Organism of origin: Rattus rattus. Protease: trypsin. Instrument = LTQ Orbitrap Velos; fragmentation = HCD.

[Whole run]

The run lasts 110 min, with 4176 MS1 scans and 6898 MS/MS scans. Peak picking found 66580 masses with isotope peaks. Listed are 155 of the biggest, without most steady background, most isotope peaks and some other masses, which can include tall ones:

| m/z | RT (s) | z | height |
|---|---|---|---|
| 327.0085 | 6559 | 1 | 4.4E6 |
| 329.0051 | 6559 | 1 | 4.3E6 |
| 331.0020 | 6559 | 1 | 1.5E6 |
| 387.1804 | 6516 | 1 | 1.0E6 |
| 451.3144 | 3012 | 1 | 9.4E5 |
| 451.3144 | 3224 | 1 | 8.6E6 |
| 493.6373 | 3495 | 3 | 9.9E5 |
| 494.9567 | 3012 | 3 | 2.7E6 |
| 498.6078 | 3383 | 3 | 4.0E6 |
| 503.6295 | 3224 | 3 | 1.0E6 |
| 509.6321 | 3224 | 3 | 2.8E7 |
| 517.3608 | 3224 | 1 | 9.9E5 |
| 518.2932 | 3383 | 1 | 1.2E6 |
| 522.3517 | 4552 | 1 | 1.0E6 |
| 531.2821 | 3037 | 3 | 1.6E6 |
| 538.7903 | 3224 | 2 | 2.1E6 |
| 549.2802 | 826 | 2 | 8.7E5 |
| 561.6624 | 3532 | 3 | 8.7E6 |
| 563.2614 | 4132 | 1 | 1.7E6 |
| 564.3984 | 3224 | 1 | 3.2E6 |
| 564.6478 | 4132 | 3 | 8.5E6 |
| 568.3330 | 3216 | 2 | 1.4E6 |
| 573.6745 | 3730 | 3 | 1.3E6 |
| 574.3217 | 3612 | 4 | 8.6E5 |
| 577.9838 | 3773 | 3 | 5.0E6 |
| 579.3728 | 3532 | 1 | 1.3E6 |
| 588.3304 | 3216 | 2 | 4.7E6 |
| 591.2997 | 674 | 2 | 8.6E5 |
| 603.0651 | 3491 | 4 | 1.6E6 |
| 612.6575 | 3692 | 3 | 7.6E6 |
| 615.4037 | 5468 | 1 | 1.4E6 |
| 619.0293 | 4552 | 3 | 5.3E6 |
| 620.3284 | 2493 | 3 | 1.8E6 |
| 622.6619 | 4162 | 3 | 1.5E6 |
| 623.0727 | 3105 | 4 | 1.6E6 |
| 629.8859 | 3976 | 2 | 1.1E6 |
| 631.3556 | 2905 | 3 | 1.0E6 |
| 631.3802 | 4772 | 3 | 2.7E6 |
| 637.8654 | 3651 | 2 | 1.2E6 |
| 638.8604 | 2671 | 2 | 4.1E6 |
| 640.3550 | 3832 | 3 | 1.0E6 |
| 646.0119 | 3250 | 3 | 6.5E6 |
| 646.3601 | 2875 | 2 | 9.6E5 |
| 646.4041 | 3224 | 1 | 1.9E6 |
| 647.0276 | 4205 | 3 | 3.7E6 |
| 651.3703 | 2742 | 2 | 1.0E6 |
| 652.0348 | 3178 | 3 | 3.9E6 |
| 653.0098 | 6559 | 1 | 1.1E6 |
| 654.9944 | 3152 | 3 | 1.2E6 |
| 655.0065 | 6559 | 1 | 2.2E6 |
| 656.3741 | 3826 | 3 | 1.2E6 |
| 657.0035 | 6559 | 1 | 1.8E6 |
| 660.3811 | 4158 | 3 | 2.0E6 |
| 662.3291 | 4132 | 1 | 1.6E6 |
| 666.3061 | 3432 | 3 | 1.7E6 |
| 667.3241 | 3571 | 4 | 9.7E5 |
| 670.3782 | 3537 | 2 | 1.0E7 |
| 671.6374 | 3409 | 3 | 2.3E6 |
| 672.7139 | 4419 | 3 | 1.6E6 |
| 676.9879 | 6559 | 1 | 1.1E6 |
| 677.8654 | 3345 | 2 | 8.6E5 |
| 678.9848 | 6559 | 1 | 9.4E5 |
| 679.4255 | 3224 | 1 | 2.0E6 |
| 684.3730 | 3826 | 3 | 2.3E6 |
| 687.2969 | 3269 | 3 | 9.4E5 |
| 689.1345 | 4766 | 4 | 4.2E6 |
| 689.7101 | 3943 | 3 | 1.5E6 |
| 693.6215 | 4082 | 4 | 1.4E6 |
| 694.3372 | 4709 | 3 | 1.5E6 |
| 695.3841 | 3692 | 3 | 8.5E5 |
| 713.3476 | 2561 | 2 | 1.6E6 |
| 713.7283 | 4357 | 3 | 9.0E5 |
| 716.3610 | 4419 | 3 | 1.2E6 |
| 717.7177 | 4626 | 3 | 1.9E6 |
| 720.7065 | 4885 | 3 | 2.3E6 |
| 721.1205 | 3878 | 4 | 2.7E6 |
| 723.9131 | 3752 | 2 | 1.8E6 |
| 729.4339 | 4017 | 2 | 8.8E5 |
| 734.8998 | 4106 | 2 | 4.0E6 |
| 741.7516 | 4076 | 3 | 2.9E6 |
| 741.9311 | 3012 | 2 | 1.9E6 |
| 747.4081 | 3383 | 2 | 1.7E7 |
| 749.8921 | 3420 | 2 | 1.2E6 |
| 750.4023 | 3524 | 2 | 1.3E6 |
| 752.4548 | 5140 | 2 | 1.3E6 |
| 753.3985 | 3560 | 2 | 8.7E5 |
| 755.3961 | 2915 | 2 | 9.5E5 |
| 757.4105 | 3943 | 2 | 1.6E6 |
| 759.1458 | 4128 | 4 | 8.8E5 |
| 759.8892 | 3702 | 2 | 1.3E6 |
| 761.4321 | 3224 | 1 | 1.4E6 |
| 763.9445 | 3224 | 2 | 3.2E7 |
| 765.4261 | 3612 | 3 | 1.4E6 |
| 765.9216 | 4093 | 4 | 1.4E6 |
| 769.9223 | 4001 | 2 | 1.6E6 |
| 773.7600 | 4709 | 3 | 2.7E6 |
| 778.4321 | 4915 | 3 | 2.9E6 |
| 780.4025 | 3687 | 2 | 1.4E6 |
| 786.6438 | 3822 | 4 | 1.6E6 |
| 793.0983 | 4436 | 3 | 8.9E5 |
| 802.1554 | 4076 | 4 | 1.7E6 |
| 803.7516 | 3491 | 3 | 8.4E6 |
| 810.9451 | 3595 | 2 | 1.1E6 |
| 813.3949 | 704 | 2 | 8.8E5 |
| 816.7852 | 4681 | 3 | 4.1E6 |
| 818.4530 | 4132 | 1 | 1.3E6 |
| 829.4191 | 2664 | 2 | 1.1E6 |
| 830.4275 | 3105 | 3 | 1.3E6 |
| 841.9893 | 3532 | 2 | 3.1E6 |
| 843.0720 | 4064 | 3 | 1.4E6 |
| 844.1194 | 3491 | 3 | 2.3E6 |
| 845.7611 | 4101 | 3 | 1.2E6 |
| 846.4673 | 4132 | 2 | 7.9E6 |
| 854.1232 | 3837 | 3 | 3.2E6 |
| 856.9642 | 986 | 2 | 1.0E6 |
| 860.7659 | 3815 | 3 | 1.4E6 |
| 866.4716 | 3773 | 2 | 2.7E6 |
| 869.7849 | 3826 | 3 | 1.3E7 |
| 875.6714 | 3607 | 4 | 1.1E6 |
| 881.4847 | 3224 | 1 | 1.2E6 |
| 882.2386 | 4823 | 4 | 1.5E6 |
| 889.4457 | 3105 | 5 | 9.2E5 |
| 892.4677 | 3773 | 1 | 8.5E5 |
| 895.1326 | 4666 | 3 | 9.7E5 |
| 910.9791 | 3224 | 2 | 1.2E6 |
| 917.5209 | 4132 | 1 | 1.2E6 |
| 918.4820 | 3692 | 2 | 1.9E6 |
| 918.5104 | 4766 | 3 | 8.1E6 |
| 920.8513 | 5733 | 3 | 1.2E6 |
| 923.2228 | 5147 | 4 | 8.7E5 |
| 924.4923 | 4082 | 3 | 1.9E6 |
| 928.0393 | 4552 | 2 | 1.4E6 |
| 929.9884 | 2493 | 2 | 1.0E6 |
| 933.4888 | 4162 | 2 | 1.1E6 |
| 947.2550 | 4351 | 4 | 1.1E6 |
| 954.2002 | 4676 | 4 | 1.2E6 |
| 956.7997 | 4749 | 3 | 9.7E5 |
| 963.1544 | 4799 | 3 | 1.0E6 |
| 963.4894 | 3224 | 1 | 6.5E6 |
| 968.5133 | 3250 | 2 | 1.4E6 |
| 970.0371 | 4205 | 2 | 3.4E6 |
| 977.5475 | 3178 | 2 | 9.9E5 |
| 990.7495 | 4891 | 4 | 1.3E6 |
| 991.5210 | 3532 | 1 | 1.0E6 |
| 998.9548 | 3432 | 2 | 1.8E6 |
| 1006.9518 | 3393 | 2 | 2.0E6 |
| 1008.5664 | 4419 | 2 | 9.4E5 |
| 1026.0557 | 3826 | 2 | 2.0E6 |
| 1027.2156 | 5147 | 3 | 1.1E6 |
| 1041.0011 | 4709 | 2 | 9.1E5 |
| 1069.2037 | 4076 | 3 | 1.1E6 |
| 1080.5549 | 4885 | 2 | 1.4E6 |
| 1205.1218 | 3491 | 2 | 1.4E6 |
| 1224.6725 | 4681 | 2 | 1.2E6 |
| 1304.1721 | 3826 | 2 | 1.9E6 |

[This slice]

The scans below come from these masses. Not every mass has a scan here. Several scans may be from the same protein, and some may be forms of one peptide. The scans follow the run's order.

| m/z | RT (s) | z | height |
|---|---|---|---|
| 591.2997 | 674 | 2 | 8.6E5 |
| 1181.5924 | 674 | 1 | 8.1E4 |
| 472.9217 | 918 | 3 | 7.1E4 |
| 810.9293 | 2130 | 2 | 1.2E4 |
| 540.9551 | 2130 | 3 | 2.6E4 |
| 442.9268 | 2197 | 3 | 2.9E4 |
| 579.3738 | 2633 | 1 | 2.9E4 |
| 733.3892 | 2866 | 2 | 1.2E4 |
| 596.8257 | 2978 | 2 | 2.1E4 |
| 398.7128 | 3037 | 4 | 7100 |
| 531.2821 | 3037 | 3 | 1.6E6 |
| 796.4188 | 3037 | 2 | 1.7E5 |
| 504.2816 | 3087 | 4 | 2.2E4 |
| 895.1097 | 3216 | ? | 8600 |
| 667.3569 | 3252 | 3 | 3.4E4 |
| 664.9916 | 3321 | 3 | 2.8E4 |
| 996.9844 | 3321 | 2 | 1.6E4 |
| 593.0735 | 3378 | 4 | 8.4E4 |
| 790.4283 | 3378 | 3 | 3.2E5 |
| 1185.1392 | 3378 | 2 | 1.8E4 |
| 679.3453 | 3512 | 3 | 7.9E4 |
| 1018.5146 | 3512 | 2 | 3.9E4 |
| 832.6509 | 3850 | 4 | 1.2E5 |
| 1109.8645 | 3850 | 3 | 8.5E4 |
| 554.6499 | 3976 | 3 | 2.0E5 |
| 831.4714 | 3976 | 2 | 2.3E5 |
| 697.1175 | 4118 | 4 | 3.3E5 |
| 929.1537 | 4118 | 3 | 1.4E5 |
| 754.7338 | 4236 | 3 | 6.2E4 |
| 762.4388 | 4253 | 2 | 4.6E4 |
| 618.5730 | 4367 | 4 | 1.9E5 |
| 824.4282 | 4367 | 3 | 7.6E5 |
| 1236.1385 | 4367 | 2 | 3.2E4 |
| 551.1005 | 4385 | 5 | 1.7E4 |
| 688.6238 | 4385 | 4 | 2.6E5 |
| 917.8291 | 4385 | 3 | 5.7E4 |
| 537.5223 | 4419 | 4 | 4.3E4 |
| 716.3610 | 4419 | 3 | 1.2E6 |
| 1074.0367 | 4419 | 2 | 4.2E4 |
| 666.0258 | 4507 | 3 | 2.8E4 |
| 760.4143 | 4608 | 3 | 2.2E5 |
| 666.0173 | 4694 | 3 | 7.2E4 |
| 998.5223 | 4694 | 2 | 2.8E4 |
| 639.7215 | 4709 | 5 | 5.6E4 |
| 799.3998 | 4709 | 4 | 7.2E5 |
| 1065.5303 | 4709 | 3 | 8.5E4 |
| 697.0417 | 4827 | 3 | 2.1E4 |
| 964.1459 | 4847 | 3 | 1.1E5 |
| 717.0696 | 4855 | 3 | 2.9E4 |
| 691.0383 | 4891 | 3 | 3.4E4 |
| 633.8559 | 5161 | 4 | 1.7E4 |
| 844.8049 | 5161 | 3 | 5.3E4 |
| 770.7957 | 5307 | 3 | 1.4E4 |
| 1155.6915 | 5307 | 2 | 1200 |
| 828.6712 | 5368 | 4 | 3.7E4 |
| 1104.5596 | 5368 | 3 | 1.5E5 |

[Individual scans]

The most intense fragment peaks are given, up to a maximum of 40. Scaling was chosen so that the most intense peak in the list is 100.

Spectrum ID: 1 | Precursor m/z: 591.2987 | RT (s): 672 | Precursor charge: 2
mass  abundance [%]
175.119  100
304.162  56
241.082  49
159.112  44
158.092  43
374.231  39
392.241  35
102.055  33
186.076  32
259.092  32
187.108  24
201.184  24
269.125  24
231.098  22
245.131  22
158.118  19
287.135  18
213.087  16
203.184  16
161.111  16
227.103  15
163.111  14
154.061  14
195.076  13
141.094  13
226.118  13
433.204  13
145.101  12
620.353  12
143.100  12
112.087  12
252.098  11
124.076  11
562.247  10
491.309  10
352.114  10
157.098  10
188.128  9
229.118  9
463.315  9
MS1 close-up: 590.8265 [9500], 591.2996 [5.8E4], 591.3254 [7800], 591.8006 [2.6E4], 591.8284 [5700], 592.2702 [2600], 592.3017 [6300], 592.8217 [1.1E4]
Labelled peaks: 102.055 imm. E; 112.087 imm. R-NH3; 158.092 y1-NH3+; 175.119 y1+; 287.135 y2-NH3+; 304.162 y2+; 392.241 b1+; 433.204 y3+; 463.315 a2+; 491.309 b2+; 562.247 y4+; 620.353 b3+
Best candidate: (itraq8)-SVEEEER
Probability correct: 99%

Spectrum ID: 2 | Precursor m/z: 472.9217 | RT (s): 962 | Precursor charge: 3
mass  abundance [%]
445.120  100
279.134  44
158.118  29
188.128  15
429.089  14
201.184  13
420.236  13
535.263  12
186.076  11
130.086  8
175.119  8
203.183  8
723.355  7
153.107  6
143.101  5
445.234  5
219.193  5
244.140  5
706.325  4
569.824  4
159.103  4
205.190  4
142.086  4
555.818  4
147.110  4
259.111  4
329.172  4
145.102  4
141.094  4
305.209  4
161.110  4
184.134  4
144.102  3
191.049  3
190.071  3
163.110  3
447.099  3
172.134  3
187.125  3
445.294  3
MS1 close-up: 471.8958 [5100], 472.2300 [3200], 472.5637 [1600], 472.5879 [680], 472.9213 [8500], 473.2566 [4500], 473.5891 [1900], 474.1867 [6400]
Labelled peaks: none
Best candidate: no reliable match

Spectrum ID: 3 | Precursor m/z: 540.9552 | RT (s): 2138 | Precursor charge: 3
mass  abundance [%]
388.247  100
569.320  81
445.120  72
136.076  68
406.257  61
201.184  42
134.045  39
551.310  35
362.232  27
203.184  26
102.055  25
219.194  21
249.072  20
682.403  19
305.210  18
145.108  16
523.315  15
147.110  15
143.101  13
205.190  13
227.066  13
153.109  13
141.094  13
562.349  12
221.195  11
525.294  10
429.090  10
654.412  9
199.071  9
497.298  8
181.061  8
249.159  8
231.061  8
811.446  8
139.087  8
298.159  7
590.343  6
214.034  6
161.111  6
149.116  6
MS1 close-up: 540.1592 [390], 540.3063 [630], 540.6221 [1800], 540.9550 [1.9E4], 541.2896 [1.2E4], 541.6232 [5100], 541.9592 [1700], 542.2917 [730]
Labelled peaks: 102.055 imm. E; 134.045 y1+; 136.076 imm. Y; 231.061 y2-H2O+; 249.072 y2+; 305.210 tag ion; 406.257 b1+; 551.310 b2-H2O+; 569.320 b2+; 654.412 a3+; 682.403 b3+; 811.446 b4+
Best candidate: (itraq8)-TYIEK(itraq8)EDD
Probability correct: 99%

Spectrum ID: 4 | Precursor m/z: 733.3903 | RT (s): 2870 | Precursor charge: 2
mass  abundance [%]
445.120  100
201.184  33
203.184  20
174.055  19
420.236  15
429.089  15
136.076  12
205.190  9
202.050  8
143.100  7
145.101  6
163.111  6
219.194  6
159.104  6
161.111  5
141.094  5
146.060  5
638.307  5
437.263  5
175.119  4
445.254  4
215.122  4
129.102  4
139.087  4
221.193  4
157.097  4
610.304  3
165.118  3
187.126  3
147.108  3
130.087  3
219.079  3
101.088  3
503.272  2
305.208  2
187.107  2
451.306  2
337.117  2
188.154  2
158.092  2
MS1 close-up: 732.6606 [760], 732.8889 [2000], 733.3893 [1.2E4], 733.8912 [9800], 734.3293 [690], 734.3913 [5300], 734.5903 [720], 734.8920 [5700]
Labelled peaks: none
Best candidate: no peptide assigned

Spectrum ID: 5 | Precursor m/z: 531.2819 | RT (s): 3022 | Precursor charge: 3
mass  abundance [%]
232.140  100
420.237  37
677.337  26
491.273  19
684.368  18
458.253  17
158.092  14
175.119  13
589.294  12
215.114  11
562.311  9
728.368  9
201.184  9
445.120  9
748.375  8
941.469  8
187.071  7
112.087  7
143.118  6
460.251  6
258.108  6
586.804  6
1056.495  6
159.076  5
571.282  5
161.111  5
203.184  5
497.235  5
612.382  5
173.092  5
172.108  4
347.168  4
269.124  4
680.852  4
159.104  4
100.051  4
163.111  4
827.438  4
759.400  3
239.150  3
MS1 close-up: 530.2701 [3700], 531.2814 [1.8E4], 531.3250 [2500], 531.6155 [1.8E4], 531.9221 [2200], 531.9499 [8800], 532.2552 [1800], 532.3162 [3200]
Labelled peaks: 112.087 imm. R-NH3; 158.092 y1-NH3+; 159.076 internal AD-CO; 175.119 y1+; 187.071 internal AD; 215.114 y2-NH3+; 232.140 y2+; 258.108 internal AAD; 347.168 y3+; 420.237 b1+; 458.253 y8++; 460.251 y4+; 491.273 b2+; 562.311 b3+; 571.282 y5-H2O+; 586.804 y11++; 589.294 y5+; 677.337 b4+; 680.852 b10++; 728.368 y6-NH3+; 748.375 b5+; 827.438 y7-NH3+
Best candidate: (itraq8)-DAADAVRELDGR
Probability correct: 99%

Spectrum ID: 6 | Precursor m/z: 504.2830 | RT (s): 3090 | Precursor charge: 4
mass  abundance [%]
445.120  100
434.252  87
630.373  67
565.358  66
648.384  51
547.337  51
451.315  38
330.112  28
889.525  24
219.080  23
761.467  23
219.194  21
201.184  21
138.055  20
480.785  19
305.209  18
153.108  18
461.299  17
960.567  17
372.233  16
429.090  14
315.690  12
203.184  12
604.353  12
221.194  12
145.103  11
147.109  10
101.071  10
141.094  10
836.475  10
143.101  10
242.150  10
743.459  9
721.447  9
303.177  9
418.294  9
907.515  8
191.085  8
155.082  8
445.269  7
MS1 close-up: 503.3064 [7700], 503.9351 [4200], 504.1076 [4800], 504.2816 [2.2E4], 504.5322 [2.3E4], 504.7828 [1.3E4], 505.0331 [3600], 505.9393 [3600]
Labelled peaks: 101.071 imm. Q; 191.085 internal AM(ox)-CO; 219.080 internal AM(ox); 242.150 internal LQ; 305.209 tag ion; 434.252 b1+; 451.315 y1+; 547.337 b2+; 565.358 y2+; 630.373 b3-H2O+; 648.384 b3+; 721.447 y4+; 743.459 b4-H2O+; 761.467 b4+; 836.475 y5+; 889.525 b5+; 907.515 y6+; 960.567 b6+
Best candidate: (itraq8)-ELTLQAM(ox)ADGVNK(itraq8)
Probability correct: 99%

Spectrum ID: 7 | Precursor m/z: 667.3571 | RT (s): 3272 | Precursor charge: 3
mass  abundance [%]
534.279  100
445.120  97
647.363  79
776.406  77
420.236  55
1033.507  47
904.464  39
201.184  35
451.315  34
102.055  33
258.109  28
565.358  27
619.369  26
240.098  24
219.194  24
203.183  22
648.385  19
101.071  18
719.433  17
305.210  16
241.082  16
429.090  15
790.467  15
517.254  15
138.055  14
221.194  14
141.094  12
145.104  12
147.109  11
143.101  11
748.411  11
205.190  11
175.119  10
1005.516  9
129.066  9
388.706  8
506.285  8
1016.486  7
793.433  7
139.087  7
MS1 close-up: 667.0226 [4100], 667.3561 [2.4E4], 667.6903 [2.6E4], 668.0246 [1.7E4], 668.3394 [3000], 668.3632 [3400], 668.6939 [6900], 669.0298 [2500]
Labelled peaks: 101.071 imm. Q; 102.055 imm. E; 240.098 internal EQ-H2O; 258.109 internal EQ; 305.210 tag ion; 420.236 b1+; 451.315 y1+; 506.285 a2+; 517.254 b2-NH3+; 534.279 b2+; 565.358 y2+; 619.369 a3+; 647.363 b3+; 719.433 y4-CH4SO+; 748.411 a4+; 776.406 b4+; 790.467 y5-CH4SO+; 904.464 b5+; 1005.516 a6+; 1016.486 b6-NH3+; 1033.507 b6+
Best candidate: (itraq8)-DNLEQEIAAM(ox)NK(itraq8)
Probability correct: 99%

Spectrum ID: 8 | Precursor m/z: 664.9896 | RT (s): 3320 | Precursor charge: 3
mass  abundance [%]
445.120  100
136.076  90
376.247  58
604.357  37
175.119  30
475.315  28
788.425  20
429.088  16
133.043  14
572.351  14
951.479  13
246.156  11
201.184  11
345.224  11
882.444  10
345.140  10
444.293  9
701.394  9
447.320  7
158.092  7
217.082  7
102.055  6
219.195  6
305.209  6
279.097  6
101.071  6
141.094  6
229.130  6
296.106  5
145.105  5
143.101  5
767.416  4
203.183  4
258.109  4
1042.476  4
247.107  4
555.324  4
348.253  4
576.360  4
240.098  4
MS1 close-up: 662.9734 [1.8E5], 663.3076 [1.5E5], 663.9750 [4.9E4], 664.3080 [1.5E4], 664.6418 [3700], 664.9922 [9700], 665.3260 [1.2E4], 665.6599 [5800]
Labelled peaks: 101.071 imm. Q; 102.055 imm. E; 133.043 imm. C(cam); 136.076 imm. Y; 158.092 y1-NH3+; 175.119 y1+; 217.082 internal SE; 229.130 y2-NH3+; 240.098 internal EQ-H2O; 246.156 y2+; 258.109 internal EQ; 279.097 internal YD; 305.209 tag ion; 345.140 internal SEQ; 345.224 y3+; 348.253 a1+; 376.247 b1+; 444.293 y4+; 447.320 a2+; 475.315 b2+; 555.324 y5-NH3+; 572.351 y5+; 576.360 a3+; 604.357 b3+; 701.394 y6+; 767.416 b4+; 788.425 y7+; 882.444 b5+; 951.479 y8+; 1042.476 b6+
Best candidate: (itraq8)-AVEYDC(cam)YSEQVVAR
Probability correct: 99%

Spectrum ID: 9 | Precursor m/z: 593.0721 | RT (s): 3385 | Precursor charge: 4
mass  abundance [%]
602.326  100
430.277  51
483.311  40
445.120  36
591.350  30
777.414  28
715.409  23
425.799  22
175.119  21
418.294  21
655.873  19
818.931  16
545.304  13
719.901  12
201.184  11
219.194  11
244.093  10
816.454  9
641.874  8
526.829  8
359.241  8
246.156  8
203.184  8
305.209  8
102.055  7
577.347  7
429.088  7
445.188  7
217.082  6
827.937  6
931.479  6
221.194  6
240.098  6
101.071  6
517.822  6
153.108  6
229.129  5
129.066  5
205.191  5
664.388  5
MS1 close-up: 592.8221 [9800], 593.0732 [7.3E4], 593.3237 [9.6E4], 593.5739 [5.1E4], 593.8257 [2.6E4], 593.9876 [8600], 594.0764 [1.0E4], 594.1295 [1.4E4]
Labelled peaks: 101.071 imm. Q; 102.055 imm. E; 175.119 y1+; 217.082 internal SE; 229.129 y2-NH3+; 244.093 internal QD; 246.156 y2+; 305.209 tag ion; 359.241 y3+; 418.294 b1+; 425.799 b2++; 430.277 y4+; 483.311 b3++; 517.822 b4-H2O++; 526.829 b4++; 545.304 y5+; 591.350 b5++; 602.326 y6+; 655.873 b6++; 715.409 y7+; 719.901 b7++; 777.414 b8++; 816.454 y8+; 818.931 b9-H2O++; 827.937 b9++; 931.479 y9+
Best candidate: (itraq8)-LK(itraq8)DSEEQDTLGDALAR
Probability correct: 99%

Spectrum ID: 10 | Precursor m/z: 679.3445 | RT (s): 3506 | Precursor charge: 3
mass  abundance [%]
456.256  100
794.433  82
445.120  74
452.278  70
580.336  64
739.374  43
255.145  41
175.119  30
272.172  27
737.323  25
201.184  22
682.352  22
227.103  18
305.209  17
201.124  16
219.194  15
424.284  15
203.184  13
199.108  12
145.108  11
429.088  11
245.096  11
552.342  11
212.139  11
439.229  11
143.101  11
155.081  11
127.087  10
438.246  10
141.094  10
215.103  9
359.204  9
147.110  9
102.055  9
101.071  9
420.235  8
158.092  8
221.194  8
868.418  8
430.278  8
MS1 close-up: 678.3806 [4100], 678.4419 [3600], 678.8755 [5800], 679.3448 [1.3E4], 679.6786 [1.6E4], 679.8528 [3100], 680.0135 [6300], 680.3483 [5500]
Labelled peaks: 101.071 imm. Q; 102.055 imm. E; 127.087 internal GP-CO; 155.081 internal GP; 158.092 y1-NH3+; 175.119 y1+; 199.108 internal PE-CO; 201.124 internal IS; 215.103 internal VD; 227.103 internal PE; 255.145 y2-NH3+; 272.172 y2+; 305.209 tag ion; 359.204 y3+; 424.284 a1+; 438.246 y4-H2O+; 439.229 y4-NH3+; 452.278 b1+; 456.256 y4+; 552.342 a2+; 580.336 b2+; 682.352 y6+; 739.374 y7+; 794.433 b4+; 868.418 y8+
Best candidate: (itraq8)-FQVDISSSEGPEPSPR
Probability correct: 99%

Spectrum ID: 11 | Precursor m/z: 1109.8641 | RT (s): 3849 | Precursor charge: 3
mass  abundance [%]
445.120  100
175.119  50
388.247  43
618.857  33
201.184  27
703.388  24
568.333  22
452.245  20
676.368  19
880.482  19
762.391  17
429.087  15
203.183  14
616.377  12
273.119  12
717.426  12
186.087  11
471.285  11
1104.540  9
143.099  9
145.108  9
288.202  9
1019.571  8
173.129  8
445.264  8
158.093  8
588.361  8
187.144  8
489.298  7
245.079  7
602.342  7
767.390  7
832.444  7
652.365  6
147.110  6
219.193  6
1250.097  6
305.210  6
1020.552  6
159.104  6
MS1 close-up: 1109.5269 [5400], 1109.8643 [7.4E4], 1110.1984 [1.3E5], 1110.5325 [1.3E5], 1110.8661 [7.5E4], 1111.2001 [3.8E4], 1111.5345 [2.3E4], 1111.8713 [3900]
Labelled peaks: 158.093 y1-NH3+; 175.119 y1+; 273.119 internal SGQ; 288.202 y2+; 305.210 tag ion; 452.245 b1+; 489.298 b2-CH4SO+; 568.333 y9++; 588.361 b3-CH4SO+; 616.377 y5+; 618.857 y10++; 652.365 b3+; 676.368 y11++; 703.388 b4-CH4SO+; 717.426 y6+; 767.390 b4+; 832.444 b5-CH4SO+; 880.482 y7+; 1019.571 y8-NH3+; 1104.540 b8-CH4SO+
Best candidate: (itraq8)-M(ox)TVDESGQLVSC(cam)SM(ox)DDTVRYTNLTLR
Probability correct: 90%

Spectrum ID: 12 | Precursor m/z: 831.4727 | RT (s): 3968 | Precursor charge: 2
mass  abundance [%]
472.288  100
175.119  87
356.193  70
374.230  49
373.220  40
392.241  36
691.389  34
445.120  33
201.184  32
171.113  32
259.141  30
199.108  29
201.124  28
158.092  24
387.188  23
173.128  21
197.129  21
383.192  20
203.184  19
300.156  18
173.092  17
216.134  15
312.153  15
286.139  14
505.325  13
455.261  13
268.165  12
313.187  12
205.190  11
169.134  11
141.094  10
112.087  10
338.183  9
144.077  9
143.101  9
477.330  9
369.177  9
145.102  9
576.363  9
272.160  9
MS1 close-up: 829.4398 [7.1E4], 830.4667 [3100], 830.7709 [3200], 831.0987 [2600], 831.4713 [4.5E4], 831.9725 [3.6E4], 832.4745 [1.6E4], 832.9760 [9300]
Labelled peaks: 112.087 imm. R-NH3; 158.092 y1-NH3+; 169.134 internal VP-CO; 171.113 internal AV; 173.092 internal TA; 175.119 y1+; 197.129 internal VP; 199.108 internal PT; 259.141 y2-NH3+; 272.160 internal TAV; 286.139 internal AVD; 300.156 internal LAD; 312.153 internal DVP; 356.193 y3-NH3+; 373.220 y3+; 387.188 internal TAVD; 392.241 b1+; 455.261 y4-NH3+; 472.288 y4+; 477.330 a2+; 505.325 b2+; 576.363 b3+; 691.389 b4+
Best candidate: (itraq8)-SLADLTAVDVPTR
Probability correct: 99%

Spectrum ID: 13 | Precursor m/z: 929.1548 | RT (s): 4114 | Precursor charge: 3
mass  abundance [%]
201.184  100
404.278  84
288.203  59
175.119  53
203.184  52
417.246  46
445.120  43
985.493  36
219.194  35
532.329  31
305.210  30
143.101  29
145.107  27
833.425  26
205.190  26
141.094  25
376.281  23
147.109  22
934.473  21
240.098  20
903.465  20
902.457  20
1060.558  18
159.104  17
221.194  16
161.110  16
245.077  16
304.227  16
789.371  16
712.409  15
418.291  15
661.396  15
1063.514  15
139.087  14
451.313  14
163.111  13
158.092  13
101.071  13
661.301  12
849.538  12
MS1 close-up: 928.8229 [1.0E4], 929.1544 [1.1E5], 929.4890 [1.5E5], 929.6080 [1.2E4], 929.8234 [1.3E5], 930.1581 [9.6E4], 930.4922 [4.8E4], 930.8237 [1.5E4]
Labelled peaks: 101.071 imm. Q; 158.092 y1-NH3+; 175.119 y1+; 288.203 y2+; 305.210 tag ion; 376.281 a1+; 404.278 b1+; 417.246 y3+; 532.329 b2+; 661.301 y5+; 661.396 b3+; 789.371 y6+; 902.457 y7+; 903.465 y7+ iso1; 934.473 b6+; 985.493 y8-CH4SO+; 1063.514 b7+
Best candidate: (itraq8)-VQESADELQK(itraq8)M(ox)LQEDELR
Probability correct: 99%

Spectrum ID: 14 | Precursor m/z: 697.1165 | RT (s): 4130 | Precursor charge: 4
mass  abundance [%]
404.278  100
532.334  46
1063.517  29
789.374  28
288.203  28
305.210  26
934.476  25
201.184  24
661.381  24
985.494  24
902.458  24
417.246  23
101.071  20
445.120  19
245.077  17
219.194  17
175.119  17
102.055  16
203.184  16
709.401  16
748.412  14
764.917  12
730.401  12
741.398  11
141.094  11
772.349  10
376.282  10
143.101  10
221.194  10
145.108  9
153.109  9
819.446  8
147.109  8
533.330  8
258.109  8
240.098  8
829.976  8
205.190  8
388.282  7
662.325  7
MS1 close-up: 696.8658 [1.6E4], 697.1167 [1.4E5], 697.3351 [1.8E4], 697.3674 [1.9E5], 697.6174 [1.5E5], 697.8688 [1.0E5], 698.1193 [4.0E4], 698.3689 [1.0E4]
Same neutral mass as scan 13, at another charge and at about the same time. The peaks in common include that scan's b3+, b6+, b7+, y1+, y2+, y3+, y6+ and y7+.
Labelled peaks: 101.071 imm. Q; 102.055 imm. E; 175.119 y1+; 240.098 internal QE-H2O; 245.077 internal DE; 258.109 internal QE; 288.203 y2+; 305.210 tag ion; 376.282 a1+; 404.278 b1+; 417.246 y3+; 532.334 b2+; 533.330 b2+ iso1; 661.381 b3+; 709.401 y9-CH4SO++; 730.401 b4-H2O+; 741.398 y9++; 748.412 b4+; 772.349 y6-NH3+; 789.374 y6+; 819.446 b5+; 902.458 y7+; 934.476 b6+; 985.494 y8-CH4SO+; 1063.517 b7+
Best candidate: (itraq8)-VQESADELQK(itraq8)M(ox)LQEDELR
Probability correct: 99%

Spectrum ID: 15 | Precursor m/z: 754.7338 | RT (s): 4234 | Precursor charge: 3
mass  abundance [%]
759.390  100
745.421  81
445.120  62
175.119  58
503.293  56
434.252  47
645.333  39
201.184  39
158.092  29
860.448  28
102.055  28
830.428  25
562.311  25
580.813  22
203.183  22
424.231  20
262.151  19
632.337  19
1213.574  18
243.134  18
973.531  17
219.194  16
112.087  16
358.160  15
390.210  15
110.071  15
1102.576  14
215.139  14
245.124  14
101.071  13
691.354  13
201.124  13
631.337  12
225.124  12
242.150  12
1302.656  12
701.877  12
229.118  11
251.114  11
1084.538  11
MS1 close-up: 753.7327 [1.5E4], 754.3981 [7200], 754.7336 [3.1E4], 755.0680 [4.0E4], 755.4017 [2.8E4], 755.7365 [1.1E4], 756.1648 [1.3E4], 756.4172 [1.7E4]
Labelled peaks: 101.071 imm. Q; 102.055 imm. E; 112.087 imm. R-NH3; 158.092 y1-NH3+; 175.119 y1+; 201.124 internal LD-CO; 215.139 internal EL-CO; 225.124 internal EL-H2O; 229.118 internal LD; 242.150 internal LQ; 243.134 internal EL; 245.124 y2-NH3+; 262.151 y2+; 358.160 internal ELD; 390.210 y3+; 424.231 b4++; 434.252 b1+; 503.293 y4+; 562.311 b2+; 580.813 b7++; 632.337 y5+; 645.333 b8++; 691.354 b3+; 701.877 b9++; 745.421 y6+; 759.390 b10++; 830.428 b4-NH3+; 860.448 y7+; 973.531 y8+; 1102.576 y9+; 1302.656 y11+
Best candidate: (itraq8)-EQERLAEELDLELQSR
Probability correct: 99%

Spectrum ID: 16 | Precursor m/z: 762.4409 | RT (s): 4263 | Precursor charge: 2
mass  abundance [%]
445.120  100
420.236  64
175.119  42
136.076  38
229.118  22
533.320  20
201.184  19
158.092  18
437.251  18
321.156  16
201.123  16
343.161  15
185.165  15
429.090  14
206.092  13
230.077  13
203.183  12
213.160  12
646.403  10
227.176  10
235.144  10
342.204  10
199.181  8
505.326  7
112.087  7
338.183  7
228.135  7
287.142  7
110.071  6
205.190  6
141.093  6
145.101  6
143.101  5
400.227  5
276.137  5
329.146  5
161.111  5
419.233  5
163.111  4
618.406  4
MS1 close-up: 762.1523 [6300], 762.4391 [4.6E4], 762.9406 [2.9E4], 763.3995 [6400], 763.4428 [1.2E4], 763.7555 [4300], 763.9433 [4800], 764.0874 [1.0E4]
Labelled peaks: 112.087 imm. R-NH3; 136.076 imm. Y; 158.092 y1-NH3+; 175.119 y1+; 185.165 internal IV-CO; 199.181 internal LI-CO; 213.160 internal IV; 227.176 internal LI; 228.135 internal LN; 230.077 internal ND; 321.156 y2-NH3+; 329.146 internal NDV; 338.183 y2+; 343.161 internal LND; 419.233 y3-H2O+; 420.236 b1+; 437.251 y3+; 505.326 a2+; 533.320 b2+; 618.406 a3+; 646.403 b3+
Best candidate: (itraq8)-DLIVLNDVYR
Probability correct: 99%

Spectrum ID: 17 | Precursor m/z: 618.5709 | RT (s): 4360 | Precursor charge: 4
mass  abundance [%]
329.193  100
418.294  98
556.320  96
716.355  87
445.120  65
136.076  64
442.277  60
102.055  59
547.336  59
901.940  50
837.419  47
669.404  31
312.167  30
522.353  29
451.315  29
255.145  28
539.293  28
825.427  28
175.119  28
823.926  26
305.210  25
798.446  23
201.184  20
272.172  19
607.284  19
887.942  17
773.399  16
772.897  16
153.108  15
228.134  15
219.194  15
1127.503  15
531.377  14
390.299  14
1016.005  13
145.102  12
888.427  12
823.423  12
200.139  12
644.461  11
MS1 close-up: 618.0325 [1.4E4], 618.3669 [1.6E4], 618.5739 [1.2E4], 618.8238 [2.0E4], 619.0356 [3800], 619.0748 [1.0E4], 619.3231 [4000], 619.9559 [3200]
Labelled peaks: 102.055 imm. E; 136.076 imm. Y; 175.119 y1+; 200.139 internal LN-CO; 228.134 internal LN; 255.145 y2-NH3+; 272.172 y2+; 305.210 tag ion; 312.167 y3-NH3+; 329.193 y3+; 390.299 a1+; 418.294 b1+; 442.277 y4+; 539.293 y5-NH3+; 547.336 b2+; 556.320 y5+; 669.404 y6+; 716.355 b9++; 772.897 b10++; 773.399 b10++ iso1; 798.446 y7+; 823.926 y14++; 825.427 b4+; 837.419 b11++; 901.940 b12++
Best candidate: (itraq8)-IEYDAYRTDLEELNLGPR
Probability correct: 99%

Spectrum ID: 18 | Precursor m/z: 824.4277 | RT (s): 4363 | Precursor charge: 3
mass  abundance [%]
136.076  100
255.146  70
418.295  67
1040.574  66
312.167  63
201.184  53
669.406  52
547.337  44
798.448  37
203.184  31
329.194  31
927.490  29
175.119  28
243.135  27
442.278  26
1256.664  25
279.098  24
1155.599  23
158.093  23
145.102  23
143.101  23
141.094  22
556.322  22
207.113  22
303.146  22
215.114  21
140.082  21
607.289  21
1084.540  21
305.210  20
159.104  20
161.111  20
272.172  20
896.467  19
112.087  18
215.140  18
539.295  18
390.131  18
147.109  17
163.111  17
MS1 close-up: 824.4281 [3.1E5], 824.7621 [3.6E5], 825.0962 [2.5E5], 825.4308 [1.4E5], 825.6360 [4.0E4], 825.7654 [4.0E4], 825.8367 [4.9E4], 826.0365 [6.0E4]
The same neutral mass as scan 17, in a different charge state and at about the same time. Recurring here: scan 17's b2+, y1+, y2+, y3+, y4+, y5+, y6+ and y7+.
Labelled peaks: 112.087 imm. R-NH3; 136.076 imm. Y; 158.093 y1-NH3+; 175.119 y1+; 215.140 internal LE-CO; 243.135 internal LE; 255.146 y2-NH3+; 272.172 y2+; 279.098 internal YD; 305.210 tag ion; 312.167 y3-NH3+; 329.194 y3+; 418.295 b1+; 442.278 y4+; 539.295 y5-NH3+; 547.337 b2+; 556.322 y5+; 669.406 y6+; 798.448 y7+; 896.467 b5+; 927.490 y8+; 1040.574 y9+; 1155.599 y10+
Best candidate: (itraq8)-IEYDAYRTDLEELNLGPR
Probability correct: 99%

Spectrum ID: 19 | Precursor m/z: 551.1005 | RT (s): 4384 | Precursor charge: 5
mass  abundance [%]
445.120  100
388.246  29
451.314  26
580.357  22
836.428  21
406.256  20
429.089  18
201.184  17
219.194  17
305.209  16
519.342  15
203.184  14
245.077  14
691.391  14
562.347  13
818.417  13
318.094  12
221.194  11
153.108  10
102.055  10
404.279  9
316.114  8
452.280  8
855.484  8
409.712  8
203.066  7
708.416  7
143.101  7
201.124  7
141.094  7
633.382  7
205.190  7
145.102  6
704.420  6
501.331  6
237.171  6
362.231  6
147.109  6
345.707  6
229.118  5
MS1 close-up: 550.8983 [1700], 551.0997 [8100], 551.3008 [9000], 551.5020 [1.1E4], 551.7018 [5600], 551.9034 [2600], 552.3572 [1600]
Labelled peaks: 102.055 imm. E; 305.209 tag ion; 316.114 internal DEA; 318.094 internal SDD; 345.707 y3-H2O++; 406.256 b1+; 451.314 y1+; 501.331 b2-H2O+; 519.342 b2+; 562.347 y2-H2O+; 580.357 y2+; 633.382 internal AK(itraq8)E; 691.391 y3-NH3+; 704.420 internal EAAK(itraq8); 708.416 y3+; 818.417 b5-H2O+; 836.428 b5+; 855.484 y4+
Best candidate: (itraq8)-TLSDDLDEAAK(itraq8)EFQEK(itraq8)
Probability correct: 90%

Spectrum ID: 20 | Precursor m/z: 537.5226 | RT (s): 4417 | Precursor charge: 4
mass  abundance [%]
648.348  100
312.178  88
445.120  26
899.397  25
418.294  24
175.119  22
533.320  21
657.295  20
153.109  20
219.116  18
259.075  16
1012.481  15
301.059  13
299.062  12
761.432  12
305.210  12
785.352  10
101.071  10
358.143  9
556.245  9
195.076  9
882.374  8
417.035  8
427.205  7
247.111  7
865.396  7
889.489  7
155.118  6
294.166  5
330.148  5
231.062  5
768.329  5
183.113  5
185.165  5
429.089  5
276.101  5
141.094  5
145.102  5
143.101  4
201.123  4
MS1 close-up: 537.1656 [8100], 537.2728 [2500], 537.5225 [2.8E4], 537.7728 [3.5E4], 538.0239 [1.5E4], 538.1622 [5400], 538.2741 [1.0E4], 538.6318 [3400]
Labelled peaks: 101.071 imm. Q; 175.119 y1+; 219.116 internal M(ox)V-CO; 231.062 internal DD; 247.111 internal M(ox)V; 276.101 internal QM(ox); 294.166 y2-H2O+; 305.210 tag ion; 312.178 y2+; 418.294 b1+; 427.205 y3+; 533.320 b2+; 556.245 y4+; 648.348 b3+; 657.295 y5+; 761.432 b4+; 768.329 y6-NH3+; 785.352 y6+; 865.396 y14++; 882.374 y7-NH3+; 889.489 b5+; 899.397 y7+; 1012.481 y8+
Best candidate: (itraq8)-IDDLQM(ox)VLNQTEDHR
Probability correct: 99%

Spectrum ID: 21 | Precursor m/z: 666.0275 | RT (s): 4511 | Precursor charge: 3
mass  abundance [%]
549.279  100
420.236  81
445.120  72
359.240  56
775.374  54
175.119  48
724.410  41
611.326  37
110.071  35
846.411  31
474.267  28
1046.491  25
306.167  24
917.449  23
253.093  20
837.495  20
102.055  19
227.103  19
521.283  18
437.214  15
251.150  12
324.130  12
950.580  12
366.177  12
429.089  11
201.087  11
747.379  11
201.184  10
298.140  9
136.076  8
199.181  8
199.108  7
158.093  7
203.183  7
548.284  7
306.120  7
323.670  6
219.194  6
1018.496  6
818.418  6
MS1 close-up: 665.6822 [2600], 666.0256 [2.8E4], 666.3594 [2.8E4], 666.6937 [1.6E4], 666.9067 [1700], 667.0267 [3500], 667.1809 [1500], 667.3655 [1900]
Labelled peaks: 102.055 imm. E; 110.071 imm. H; 158.093 y1-NH3+; 175.119 y1+; 199.108 internal EP-CO; 201.087 internal EA; 227.103 internal EP; 251.150 internal LH; 253.093 internal HD; 298.140 internal PEA; 306.167 y5++; 324.130 internal HDA; 359.240 y3+; 366.177 internal LHD; 420.236 b1+; 437.214 internal LHDA; 474.267 y4+; 521.283 a2+; 549.279 b2+; 611.326 y5+; 724.410 y6+; 747.379 a4+; 775.374 b4+; 818.418 a5+; 837.495 y7+; 846.411 b5+; 917.449 b6+; 950.580 y8+; 1018.496 a7+; 1046.491 b7+
Best candidate: (itraq8)-DEPEAAELILHDALR
Probability correct: 99%

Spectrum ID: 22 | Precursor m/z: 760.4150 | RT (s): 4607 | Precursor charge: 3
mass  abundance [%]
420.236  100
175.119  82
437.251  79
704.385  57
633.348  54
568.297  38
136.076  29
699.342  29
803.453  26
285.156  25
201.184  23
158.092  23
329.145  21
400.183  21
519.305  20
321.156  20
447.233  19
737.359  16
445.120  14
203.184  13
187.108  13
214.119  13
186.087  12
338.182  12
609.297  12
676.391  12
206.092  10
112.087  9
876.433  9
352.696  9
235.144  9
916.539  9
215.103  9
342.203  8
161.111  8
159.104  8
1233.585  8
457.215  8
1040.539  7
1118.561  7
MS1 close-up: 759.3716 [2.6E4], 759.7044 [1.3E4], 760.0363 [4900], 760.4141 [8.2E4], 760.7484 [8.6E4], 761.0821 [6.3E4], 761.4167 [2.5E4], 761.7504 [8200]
Labelled peaks: 112.087 imm. R-NH3; 136.076 imm. Y; 158.092 y1-NH3+; 175.119 y1+; 186.087 internal NA; 187.108 internal DV-CO; 214.119 internal VN; 215.103 internal DV; 285.156 internal VNA; 321.156 y2-NH3+; 338.182 y2+; 342.203 internal LID; 400.183 internal QGDV; 420.236 b1+; 437.251 y3+; 447.233 y7++; 457.215 internal RQGD; 519.305 b2+; 568.297 y9++; 609.297 y5+; 633.348 b3+; 676.391 a4+; 704.385 b4+; 737.359 y6+; 803.453 b5+; 876.433 y7-NH3+; 916.539 b6+; 1118.561 y9-NH3+; 1233.585 y10-NH3+
Best candidate: (itraq8)-DVNAVLIDLERQGDVYR
Probability correct: 99%

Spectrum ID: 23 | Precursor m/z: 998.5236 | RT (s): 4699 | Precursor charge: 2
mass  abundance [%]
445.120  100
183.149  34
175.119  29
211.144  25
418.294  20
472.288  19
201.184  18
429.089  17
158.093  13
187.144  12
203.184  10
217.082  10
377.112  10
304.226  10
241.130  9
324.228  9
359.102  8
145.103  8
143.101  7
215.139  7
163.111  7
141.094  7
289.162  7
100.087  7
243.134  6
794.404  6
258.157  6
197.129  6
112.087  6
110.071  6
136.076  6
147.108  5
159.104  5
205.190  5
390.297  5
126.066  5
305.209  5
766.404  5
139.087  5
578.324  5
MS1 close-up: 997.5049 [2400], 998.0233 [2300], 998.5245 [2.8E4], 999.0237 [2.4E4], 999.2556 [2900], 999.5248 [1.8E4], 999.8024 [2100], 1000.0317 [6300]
Labelled peaks: 112.087 imm. R-NH3; 158.093 y1-NH3+; 175.119 y1+; 258.157 y2-CH4SO+; 305.209 tag ion; 390.297 a1+; 418.294 b1+; 472.288 y4-CH4SO+; 578.324 b2+; 766.404 a4+; 794.404 b4+
Best candidate: (itraq8)-LC(cam)SEVPILEDTLM(ox)R
Probability correct: 90%

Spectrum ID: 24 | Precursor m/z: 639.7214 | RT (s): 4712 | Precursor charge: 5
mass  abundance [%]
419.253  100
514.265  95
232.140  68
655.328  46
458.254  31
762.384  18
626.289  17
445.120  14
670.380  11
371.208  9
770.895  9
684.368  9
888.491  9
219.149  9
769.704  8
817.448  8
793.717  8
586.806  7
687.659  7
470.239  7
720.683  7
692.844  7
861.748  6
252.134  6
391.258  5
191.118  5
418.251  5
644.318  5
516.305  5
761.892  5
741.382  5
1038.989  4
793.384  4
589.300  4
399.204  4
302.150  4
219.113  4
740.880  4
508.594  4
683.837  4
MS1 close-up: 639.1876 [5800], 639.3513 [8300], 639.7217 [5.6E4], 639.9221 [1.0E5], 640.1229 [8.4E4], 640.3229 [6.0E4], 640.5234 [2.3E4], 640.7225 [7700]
Compared with scan 5, the neutral mass is about 1602.75 Da heavier. Recurring here: that scan's y2+, y5+, y8++ and y11++.
Labelled peaks: 191.118 internal FA-CO; 219.113 internal FA; 232.140 y2+; 252.134 internal PPG; 302.150 internal PGF; 391.258 a1+; 399.204 internal PPGF; 419.253 b1+; 458.254 y8++; 470.239 internal PPGFA; 514.265 y14+++; 516.305 b2+; 586.806 y11++; 589.300 y5+; 626.289 internal PRDAAD; 644.318 y12++; 670.380 b4+; 687.659 y18+++; 720.683 y19+++; 761.892 y14-H2O++; 762.384 y14-NH3++; 769.704 y20+++; 770.895 y14++; 793.384 y21+++; 793.717 y21+++ iso1; 817.448 b5+; 888.491 b6+
Best candidate: (itraq8)-NPPGFAFVEFEDPRDAADAVRELDGR
Probability correct: 99%

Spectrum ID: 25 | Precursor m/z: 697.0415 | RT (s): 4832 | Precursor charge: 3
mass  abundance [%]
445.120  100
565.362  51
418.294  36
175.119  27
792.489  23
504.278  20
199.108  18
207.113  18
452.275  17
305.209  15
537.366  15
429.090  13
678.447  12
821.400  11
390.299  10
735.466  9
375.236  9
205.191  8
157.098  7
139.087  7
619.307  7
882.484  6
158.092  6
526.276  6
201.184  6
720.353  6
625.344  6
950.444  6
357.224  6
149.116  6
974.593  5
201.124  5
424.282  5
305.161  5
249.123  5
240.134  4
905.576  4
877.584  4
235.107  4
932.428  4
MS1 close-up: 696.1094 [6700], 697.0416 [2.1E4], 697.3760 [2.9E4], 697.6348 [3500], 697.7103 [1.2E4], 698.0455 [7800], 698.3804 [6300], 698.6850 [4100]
Labelled peaks: 158.092 y1-NH3+; 175.119 y1+; 201.124 internal LS; 207.113 internal SF-CO; 235.107 internal SF; 305.209 tag ion; 357.224 y3-H2O+; 375.236 y3+; 390.299 a1+; 418.294 b1+; 504.278 y4+; 537.366 a2+; 565.362 b2+; 619.307 y5+; 678.447 b3+; 720.353 y6+; 735.466 b4+; 792.489 b5+; 821.400 y7+; 877.584 a6+; 905.576 b6+; 932.428 y8-H2O+; 950.444 y8+; 974.593 b7-H2O+
Best candidate: (itraq8)-LFIGGLSFETTDESLR
Probability correct: 99%

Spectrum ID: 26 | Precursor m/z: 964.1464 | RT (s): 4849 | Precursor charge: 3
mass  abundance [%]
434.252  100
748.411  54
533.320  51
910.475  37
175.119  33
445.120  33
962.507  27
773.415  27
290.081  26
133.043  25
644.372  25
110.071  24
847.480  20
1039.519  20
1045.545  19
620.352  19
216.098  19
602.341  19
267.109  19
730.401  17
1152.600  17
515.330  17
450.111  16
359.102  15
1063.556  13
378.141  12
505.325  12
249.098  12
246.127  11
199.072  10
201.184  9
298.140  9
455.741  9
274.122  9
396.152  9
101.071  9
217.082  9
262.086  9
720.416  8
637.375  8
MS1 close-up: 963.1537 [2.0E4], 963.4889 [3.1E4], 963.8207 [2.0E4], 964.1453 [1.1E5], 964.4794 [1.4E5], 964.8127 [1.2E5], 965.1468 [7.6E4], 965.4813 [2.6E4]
Labelled peaks: 101.071 imm. Q; 110.071 imm. H; 133.043 imm. C(cam); 175.119 y1+; 199.072 internal DT-H2O; 216.098 internal SQ; 217.082 internal DT; 246.127 internal IC(cam)-CO; 249.098 internal EH-H2O; 262.086 internal C(cam)E-CO; 267.109 internal EH; 274.122 internal IC(cam); 290.081 internal C(cam)E; 378.141 internal EHE-H2O; 396.152 internal EHE; 434.252 b1+; 450.111 internal C(cam)EC(cam); 455.741 y7++; 505.325 a2+; 515.330 y4+; 533.320 b2+; 602.341 b3-H2O+; 620.352 b3+; 644.372 y5+; 720.416 a4+; 730.401 b4-H2O+; 748.411 b4+; 773.415 y6+; 847.480 b5+; 910.475 y7+; 962.507 b6+; 1039.519 y8+; 1045.545 b7-H2O+; 1063.556 b7+; 1152.600 y9+
Best candidate: (itraq8)-EVSQVDTIC(cam)EC(cam)LLEHEEQVLR
Probability correct: 99%

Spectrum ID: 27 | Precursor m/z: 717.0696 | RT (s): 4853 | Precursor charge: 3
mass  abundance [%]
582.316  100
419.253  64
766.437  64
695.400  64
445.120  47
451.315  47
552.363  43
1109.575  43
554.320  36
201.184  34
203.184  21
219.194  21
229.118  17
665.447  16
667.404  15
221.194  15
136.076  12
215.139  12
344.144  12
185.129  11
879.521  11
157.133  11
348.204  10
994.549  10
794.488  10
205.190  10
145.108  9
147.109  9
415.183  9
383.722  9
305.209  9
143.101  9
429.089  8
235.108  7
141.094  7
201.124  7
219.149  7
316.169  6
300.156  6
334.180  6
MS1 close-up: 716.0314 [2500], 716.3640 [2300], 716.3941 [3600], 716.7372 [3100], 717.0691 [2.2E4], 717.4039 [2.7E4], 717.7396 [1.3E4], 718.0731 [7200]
Labelled peaks: 136.076 imm. Y; 157.133 internal IA-CO; 185.129 internal IA; 201.124 internal LD-CO; 215.139 internal LT; 229.118 internal LD; 300.156 internal ALD; 305.209 tag ion; 344.144 internal LDD; 415.183 internal ALDD; 419.253 b1+; 451.315 y1+; 552.363 y2+; 554.320 a2+; 582.316 b2+; 665.447 y3+; 667.404 a3+; 695.400 b3+; 766.437 b4+; 794.488 y4+; 879.521 b5+; 994.549 b6+; 1109.575 b7+
Best candidate: (itraq8)-NYIALDDFVELTK(itraq8)
Probability correct: 99%

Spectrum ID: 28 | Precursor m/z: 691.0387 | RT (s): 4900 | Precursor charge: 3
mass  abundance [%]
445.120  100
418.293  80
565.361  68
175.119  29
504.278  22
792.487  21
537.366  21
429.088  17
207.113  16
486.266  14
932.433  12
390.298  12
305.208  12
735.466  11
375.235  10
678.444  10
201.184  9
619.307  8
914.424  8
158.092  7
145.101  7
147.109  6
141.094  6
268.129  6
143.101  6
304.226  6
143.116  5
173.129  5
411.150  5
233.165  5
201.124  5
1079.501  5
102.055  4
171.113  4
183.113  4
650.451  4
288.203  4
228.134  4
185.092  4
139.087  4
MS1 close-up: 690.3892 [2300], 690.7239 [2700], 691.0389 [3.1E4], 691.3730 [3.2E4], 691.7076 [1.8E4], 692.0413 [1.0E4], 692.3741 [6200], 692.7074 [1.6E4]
Labelled peaks: none
Best candidate: no reliable match

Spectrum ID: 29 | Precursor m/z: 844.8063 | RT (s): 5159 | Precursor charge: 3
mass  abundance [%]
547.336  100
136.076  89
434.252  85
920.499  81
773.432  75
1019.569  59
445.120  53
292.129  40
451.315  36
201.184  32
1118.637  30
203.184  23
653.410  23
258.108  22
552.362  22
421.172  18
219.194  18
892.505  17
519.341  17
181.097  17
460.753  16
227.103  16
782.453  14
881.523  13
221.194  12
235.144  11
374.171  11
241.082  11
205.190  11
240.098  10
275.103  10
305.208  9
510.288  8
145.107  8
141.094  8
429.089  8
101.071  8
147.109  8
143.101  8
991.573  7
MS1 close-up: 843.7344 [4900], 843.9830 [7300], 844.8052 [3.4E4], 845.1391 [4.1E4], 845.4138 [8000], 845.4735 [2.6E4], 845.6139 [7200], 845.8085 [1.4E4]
Labelled peaks: 101.071 imm. Q; 136.076 imm. Y; 227.103 internal PE; 240.098 internal QE-H2O; 258.108 internal QE; 292.129 internal YQ; 305.208 tag ion; 374.171 internal PEF; 421.172 internal YQE; 434.252 b1+; 451.315 y1+; 519.341 a2+; 547.336 b2+; 552.362 y2+; 653.410 y3+; 773.432 b4+; 782.453 y4+; 881.523 y5+; 892.505 a5+; 920.499 b5+; 991.573 a6+; 1019.569 b6+; 1118.637 b7+
Best candidate: (itraq8)-ELPEFVVYQEIVETTK(itraq8)
Probability correct: 99%

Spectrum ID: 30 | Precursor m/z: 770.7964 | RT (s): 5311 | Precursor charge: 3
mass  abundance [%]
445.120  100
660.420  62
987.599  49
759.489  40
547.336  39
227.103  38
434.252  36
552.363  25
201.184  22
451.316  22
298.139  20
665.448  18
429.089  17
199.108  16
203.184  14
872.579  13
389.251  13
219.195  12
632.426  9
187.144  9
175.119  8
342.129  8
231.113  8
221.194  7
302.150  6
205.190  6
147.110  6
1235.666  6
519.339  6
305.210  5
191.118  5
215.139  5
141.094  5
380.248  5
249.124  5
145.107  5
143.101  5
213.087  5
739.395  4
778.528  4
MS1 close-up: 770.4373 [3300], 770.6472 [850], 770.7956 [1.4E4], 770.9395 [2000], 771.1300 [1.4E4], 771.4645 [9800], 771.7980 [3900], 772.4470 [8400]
Labelled peaks: 187.144 internal TI-CO; 199.108 internal PE-CO; 213.087 internal DP; 215.139 internal TI; 227.103 internal PE; 231.113 internal FT-H2O; 249.124 internal FT; 298.139 internal PEA; 305.210 tag ion; 342.129 internal DPE; 434.252 b1+; 451.316 y1+; 519.339 a2+; 547.336 b2+; 552.363 y2+; 632.426 a3+; 660.420 b3+; 665.448 y3+; 759.489 b4+; 778.528 y4+; 872.579 b5+; 987.599 b6+
Best candidate: (itraq8)-ELLVLDPEAFTILTK(itraq8)
Probability correct: 99%

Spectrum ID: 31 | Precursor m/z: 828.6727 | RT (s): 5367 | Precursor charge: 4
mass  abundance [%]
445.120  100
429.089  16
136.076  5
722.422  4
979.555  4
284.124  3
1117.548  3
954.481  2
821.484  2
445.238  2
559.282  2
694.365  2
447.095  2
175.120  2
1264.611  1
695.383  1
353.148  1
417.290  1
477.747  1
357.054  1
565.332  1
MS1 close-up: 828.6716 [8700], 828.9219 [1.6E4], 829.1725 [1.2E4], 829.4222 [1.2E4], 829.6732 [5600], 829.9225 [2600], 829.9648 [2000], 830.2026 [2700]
Labelled peaks: 136.076 imm. Y; 175.120 y1+; 565.332 b2+; 694.365 b3+; 722.422 y6+; 821.484 y7+; 954.481 b5+; 979.555 y9+; 1117.548 b6+; 1264.611 b7+
Best candidate: (itraq8)-LM(ox)EPYYFVEVQAPADC(cam)VSAVYTVLAR
Probability correct: 90%

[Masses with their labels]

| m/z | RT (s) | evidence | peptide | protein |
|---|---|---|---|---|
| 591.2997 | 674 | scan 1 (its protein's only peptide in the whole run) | (itraq8)-SVEEEER | Rrbp1 (rests on one peptide) |
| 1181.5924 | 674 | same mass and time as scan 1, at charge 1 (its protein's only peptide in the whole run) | (itraq8)-SVEEEER | Rrbp1 (rests on one peptide) |
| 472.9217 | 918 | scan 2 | not assigned | - |
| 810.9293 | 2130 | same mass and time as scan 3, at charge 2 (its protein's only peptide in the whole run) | (itraq8)-TYIEK(itraq8)EDD | Nsrp1 (rests on one peptide) |
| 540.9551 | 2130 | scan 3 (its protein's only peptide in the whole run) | (itraq8)-TYIEK(itraq8)EDD | Nsrp1 (rests on one peptide) |
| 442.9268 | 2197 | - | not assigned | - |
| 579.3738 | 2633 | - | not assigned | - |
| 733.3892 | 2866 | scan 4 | not assigned | - |
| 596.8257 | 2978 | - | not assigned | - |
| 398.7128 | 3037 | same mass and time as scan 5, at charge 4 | (itraq8)-DAADAVRELDGR | Srsf3 |
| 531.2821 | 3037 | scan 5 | (itraq8)-DAADAVRELDGR | Srsf3 |
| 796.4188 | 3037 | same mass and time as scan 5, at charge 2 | (itraq8)-DAADAVRELDGR | Srsf3 |
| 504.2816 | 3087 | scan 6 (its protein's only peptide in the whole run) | (itraq8)-ELTLQAM(ox)ADGVNK(itraq8) | Pcsk2 (rests on one peptide) |
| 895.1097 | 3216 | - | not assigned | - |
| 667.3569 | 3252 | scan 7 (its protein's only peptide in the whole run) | (itraq8)-DNLEQEIAAM(ox)NK(itraq8) | Mfn2 (rests on one peptide) |
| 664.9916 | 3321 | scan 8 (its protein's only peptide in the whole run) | (itraq8)-AVEYDC(cam)YSEQVVAR | Sema4c (rests on one peptide) |
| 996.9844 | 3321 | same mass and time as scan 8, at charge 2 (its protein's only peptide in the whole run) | (itraq8)-AVEYDC(cam)YSEQVVAR | Sema4c (rests on one peptide) |
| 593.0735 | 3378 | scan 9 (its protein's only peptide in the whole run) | (itraq8)-LK(itraq8)DSEEQDTLGDALAR | Utp20 (rests on one peptide) |
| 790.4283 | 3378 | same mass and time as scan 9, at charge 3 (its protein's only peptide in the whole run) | (itraq8)-LK(itraq8)DSEEQDTLGDALAR | Utp20 (rests on one peptide) |
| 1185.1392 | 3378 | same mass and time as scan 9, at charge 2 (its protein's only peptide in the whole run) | (itraq8)-LK(itraq8)DSEEQDTLGDALAR | Utp20 (rests on one peptide) |
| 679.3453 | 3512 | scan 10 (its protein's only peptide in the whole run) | (itraq8)-FQVDISSSEGPEPSPR | Brsk1 (rests on one peptide) |
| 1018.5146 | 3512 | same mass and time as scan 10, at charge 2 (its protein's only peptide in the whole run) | (itraq8)-FQVDISSSEGPEPSPR | Brsk1 (rests on one peptide) |
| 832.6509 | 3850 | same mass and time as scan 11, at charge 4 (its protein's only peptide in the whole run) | (itraq8)-M(ox)TVDESGQLVSC(cam)SM(ox)DDTVRYTNLTLR | Wdr1 (rests on one peptide) |
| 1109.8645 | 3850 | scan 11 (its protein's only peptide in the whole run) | (itraq8)-M(ox)TVDESGQLVSC(cam)SM(ox)DDTVRYTNLTLR | Wdr1 (rests on one peptide) |
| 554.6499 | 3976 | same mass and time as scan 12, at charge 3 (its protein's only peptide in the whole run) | (itraq8)-SLADLTAVDVPTR | Ndufs3 (rests on one peptide) |
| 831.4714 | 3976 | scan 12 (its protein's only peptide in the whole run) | (itraq8)-SLADLTAVDVPTR | Ndufs3 (rests on one peptide) |
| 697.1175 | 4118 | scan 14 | (itraq8)-VQESADELQK(itraq8)M(ox)LQEDELR | Arf5 |
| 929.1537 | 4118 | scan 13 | (itraq8)-VQESADELQK(itraq8)M(ox)LQEDELR | Arf5 |
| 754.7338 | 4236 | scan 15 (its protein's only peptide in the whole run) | (itraq8)-EQERLAEELDLELQSR | Cdc42bpg (rests on one peptide) |
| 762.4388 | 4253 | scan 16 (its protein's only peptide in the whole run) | (itraq8)-DLIVLNDVYR | Anpep (rests on one peptide) |
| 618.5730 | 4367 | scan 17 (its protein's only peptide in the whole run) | (itraq8)-IEYDAYRTDLEELNLGPR | Arfip1 (rests on one peptide) |
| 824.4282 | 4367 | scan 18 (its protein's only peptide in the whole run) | (itraq8)-IEYDAYRTDLEELNLGPR | Arfip1 (rests on one peptide) |
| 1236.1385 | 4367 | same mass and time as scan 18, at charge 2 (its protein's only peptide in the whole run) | (itraq8)-IEYDAYRTDLEELNLGPR | Arfip1 (rests on one peptide) |
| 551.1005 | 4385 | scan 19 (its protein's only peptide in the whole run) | (itraq8)-TLSDDLDEAAK(itraq8)EFQEK(itraq8) | Nat10 (rests on one peptide) |
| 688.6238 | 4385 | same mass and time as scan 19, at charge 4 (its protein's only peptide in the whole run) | (itraq8)-TLSDDLDEAAK(itraq8)EFQEK(itraq8) | Nat10 (rests on one peptide) |
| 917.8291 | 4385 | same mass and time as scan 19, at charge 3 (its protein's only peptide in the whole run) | (itraq8)-TLSDDLDEAAK(itraq8)EFQEK(itraq8) | Nat10 (rests on one peptide) |
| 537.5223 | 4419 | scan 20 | (itraq8)-IDDLQM(ox)VLNQTEDHR | Atp6v0a1 |
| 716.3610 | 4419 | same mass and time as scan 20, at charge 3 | (itraq8)-IDDLQM(ox)VLNQTEDHR | Atp6v0a1 |
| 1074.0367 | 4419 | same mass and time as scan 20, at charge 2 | (itraq8)-IDDLQM(ox)VLNQTEDHR | Atp6v0a1 |
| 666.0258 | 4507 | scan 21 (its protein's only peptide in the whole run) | (itraq8)-DEPEAAELILHDALR | Ttc19 (rests on one peptide) |
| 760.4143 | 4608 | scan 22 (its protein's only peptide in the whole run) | (itraq8)-DVNAVLIDLERQGDVYR | Adar (rests on one peptide) |
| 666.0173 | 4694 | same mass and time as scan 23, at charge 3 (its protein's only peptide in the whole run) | (itraq8)-LC(cam)SEVPILEDTLM(ox)R | Ints1 (rests on one peptide) |
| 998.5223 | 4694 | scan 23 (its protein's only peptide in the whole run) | (itraq8)-LC(cam)SEVPILEDTLM(ox)R | Ints1 (rests on one peptide) |
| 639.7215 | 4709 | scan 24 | (itraq8)-NPPGFAFVEFEDPRDAADAVRELDGR | Srsf3 |
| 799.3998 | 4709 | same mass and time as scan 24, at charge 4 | (itraq8)-NPPGFAFVEFEDPRDAADAVRELDGR | Srsf3 |
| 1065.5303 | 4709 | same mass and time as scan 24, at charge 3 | (itraq8)-NPPGFAFVEFEDPRDAADAVRELDGR | Srsf3 |
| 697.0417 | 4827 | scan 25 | (itraq8)-LFIGGLSFETTDESLR | Hnrnpa1 |
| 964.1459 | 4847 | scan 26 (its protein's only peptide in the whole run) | (itraq8)-EVSQVDTIC(cam)EC(cam)LLEHEEQVLR | Nup133 (rests on one peptide) |
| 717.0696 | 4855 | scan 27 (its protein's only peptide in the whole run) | (itraq8)-NYIALDDFVELTK(itraq8) | Wfs1 (rests on one peptide) |
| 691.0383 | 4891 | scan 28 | not assigned | - |
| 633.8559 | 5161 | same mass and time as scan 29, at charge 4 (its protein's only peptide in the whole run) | (itraq8)-ELPEFVVYQEIVETTK(itraq8) | Dhx37 (rests on one peptide) |
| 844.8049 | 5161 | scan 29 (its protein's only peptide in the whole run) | (itraq8)-ELPEFVVYQEIVETTK(itraq8) | Dhx37 (rests on one peptide) |
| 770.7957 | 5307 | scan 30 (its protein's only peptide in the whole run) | (itraq8)-ELLVLDPEAFTILTK(itraq8) | Bbs1 (rests on one peptide) |
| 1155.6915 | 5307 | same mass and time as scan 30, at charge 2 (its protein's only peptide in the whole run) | (itraq8)-ELLVLDPEAFTILTK(itraq8) | Bbs1 (rests on one peptide) |
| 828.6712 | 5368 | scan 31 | (itraq8)-LM(ox)EPYYFVEVQAPADC(cam)VSAVYTVLAR | Eftud2 |
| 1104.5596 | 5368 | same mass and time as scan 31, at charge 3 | (itraq8)-LM(ox)EPYYFVEVQAPADC(cam)VSAVYTVLAR | Eftud2 |

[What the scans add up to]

- Scans 5 and 24: 2 peptides of Serine/arginine-rich splicing factor 3 (Srsf3, Q0ZFS8, Rattus norvegicus). These scans cover residues 44-69 of its 164 residues.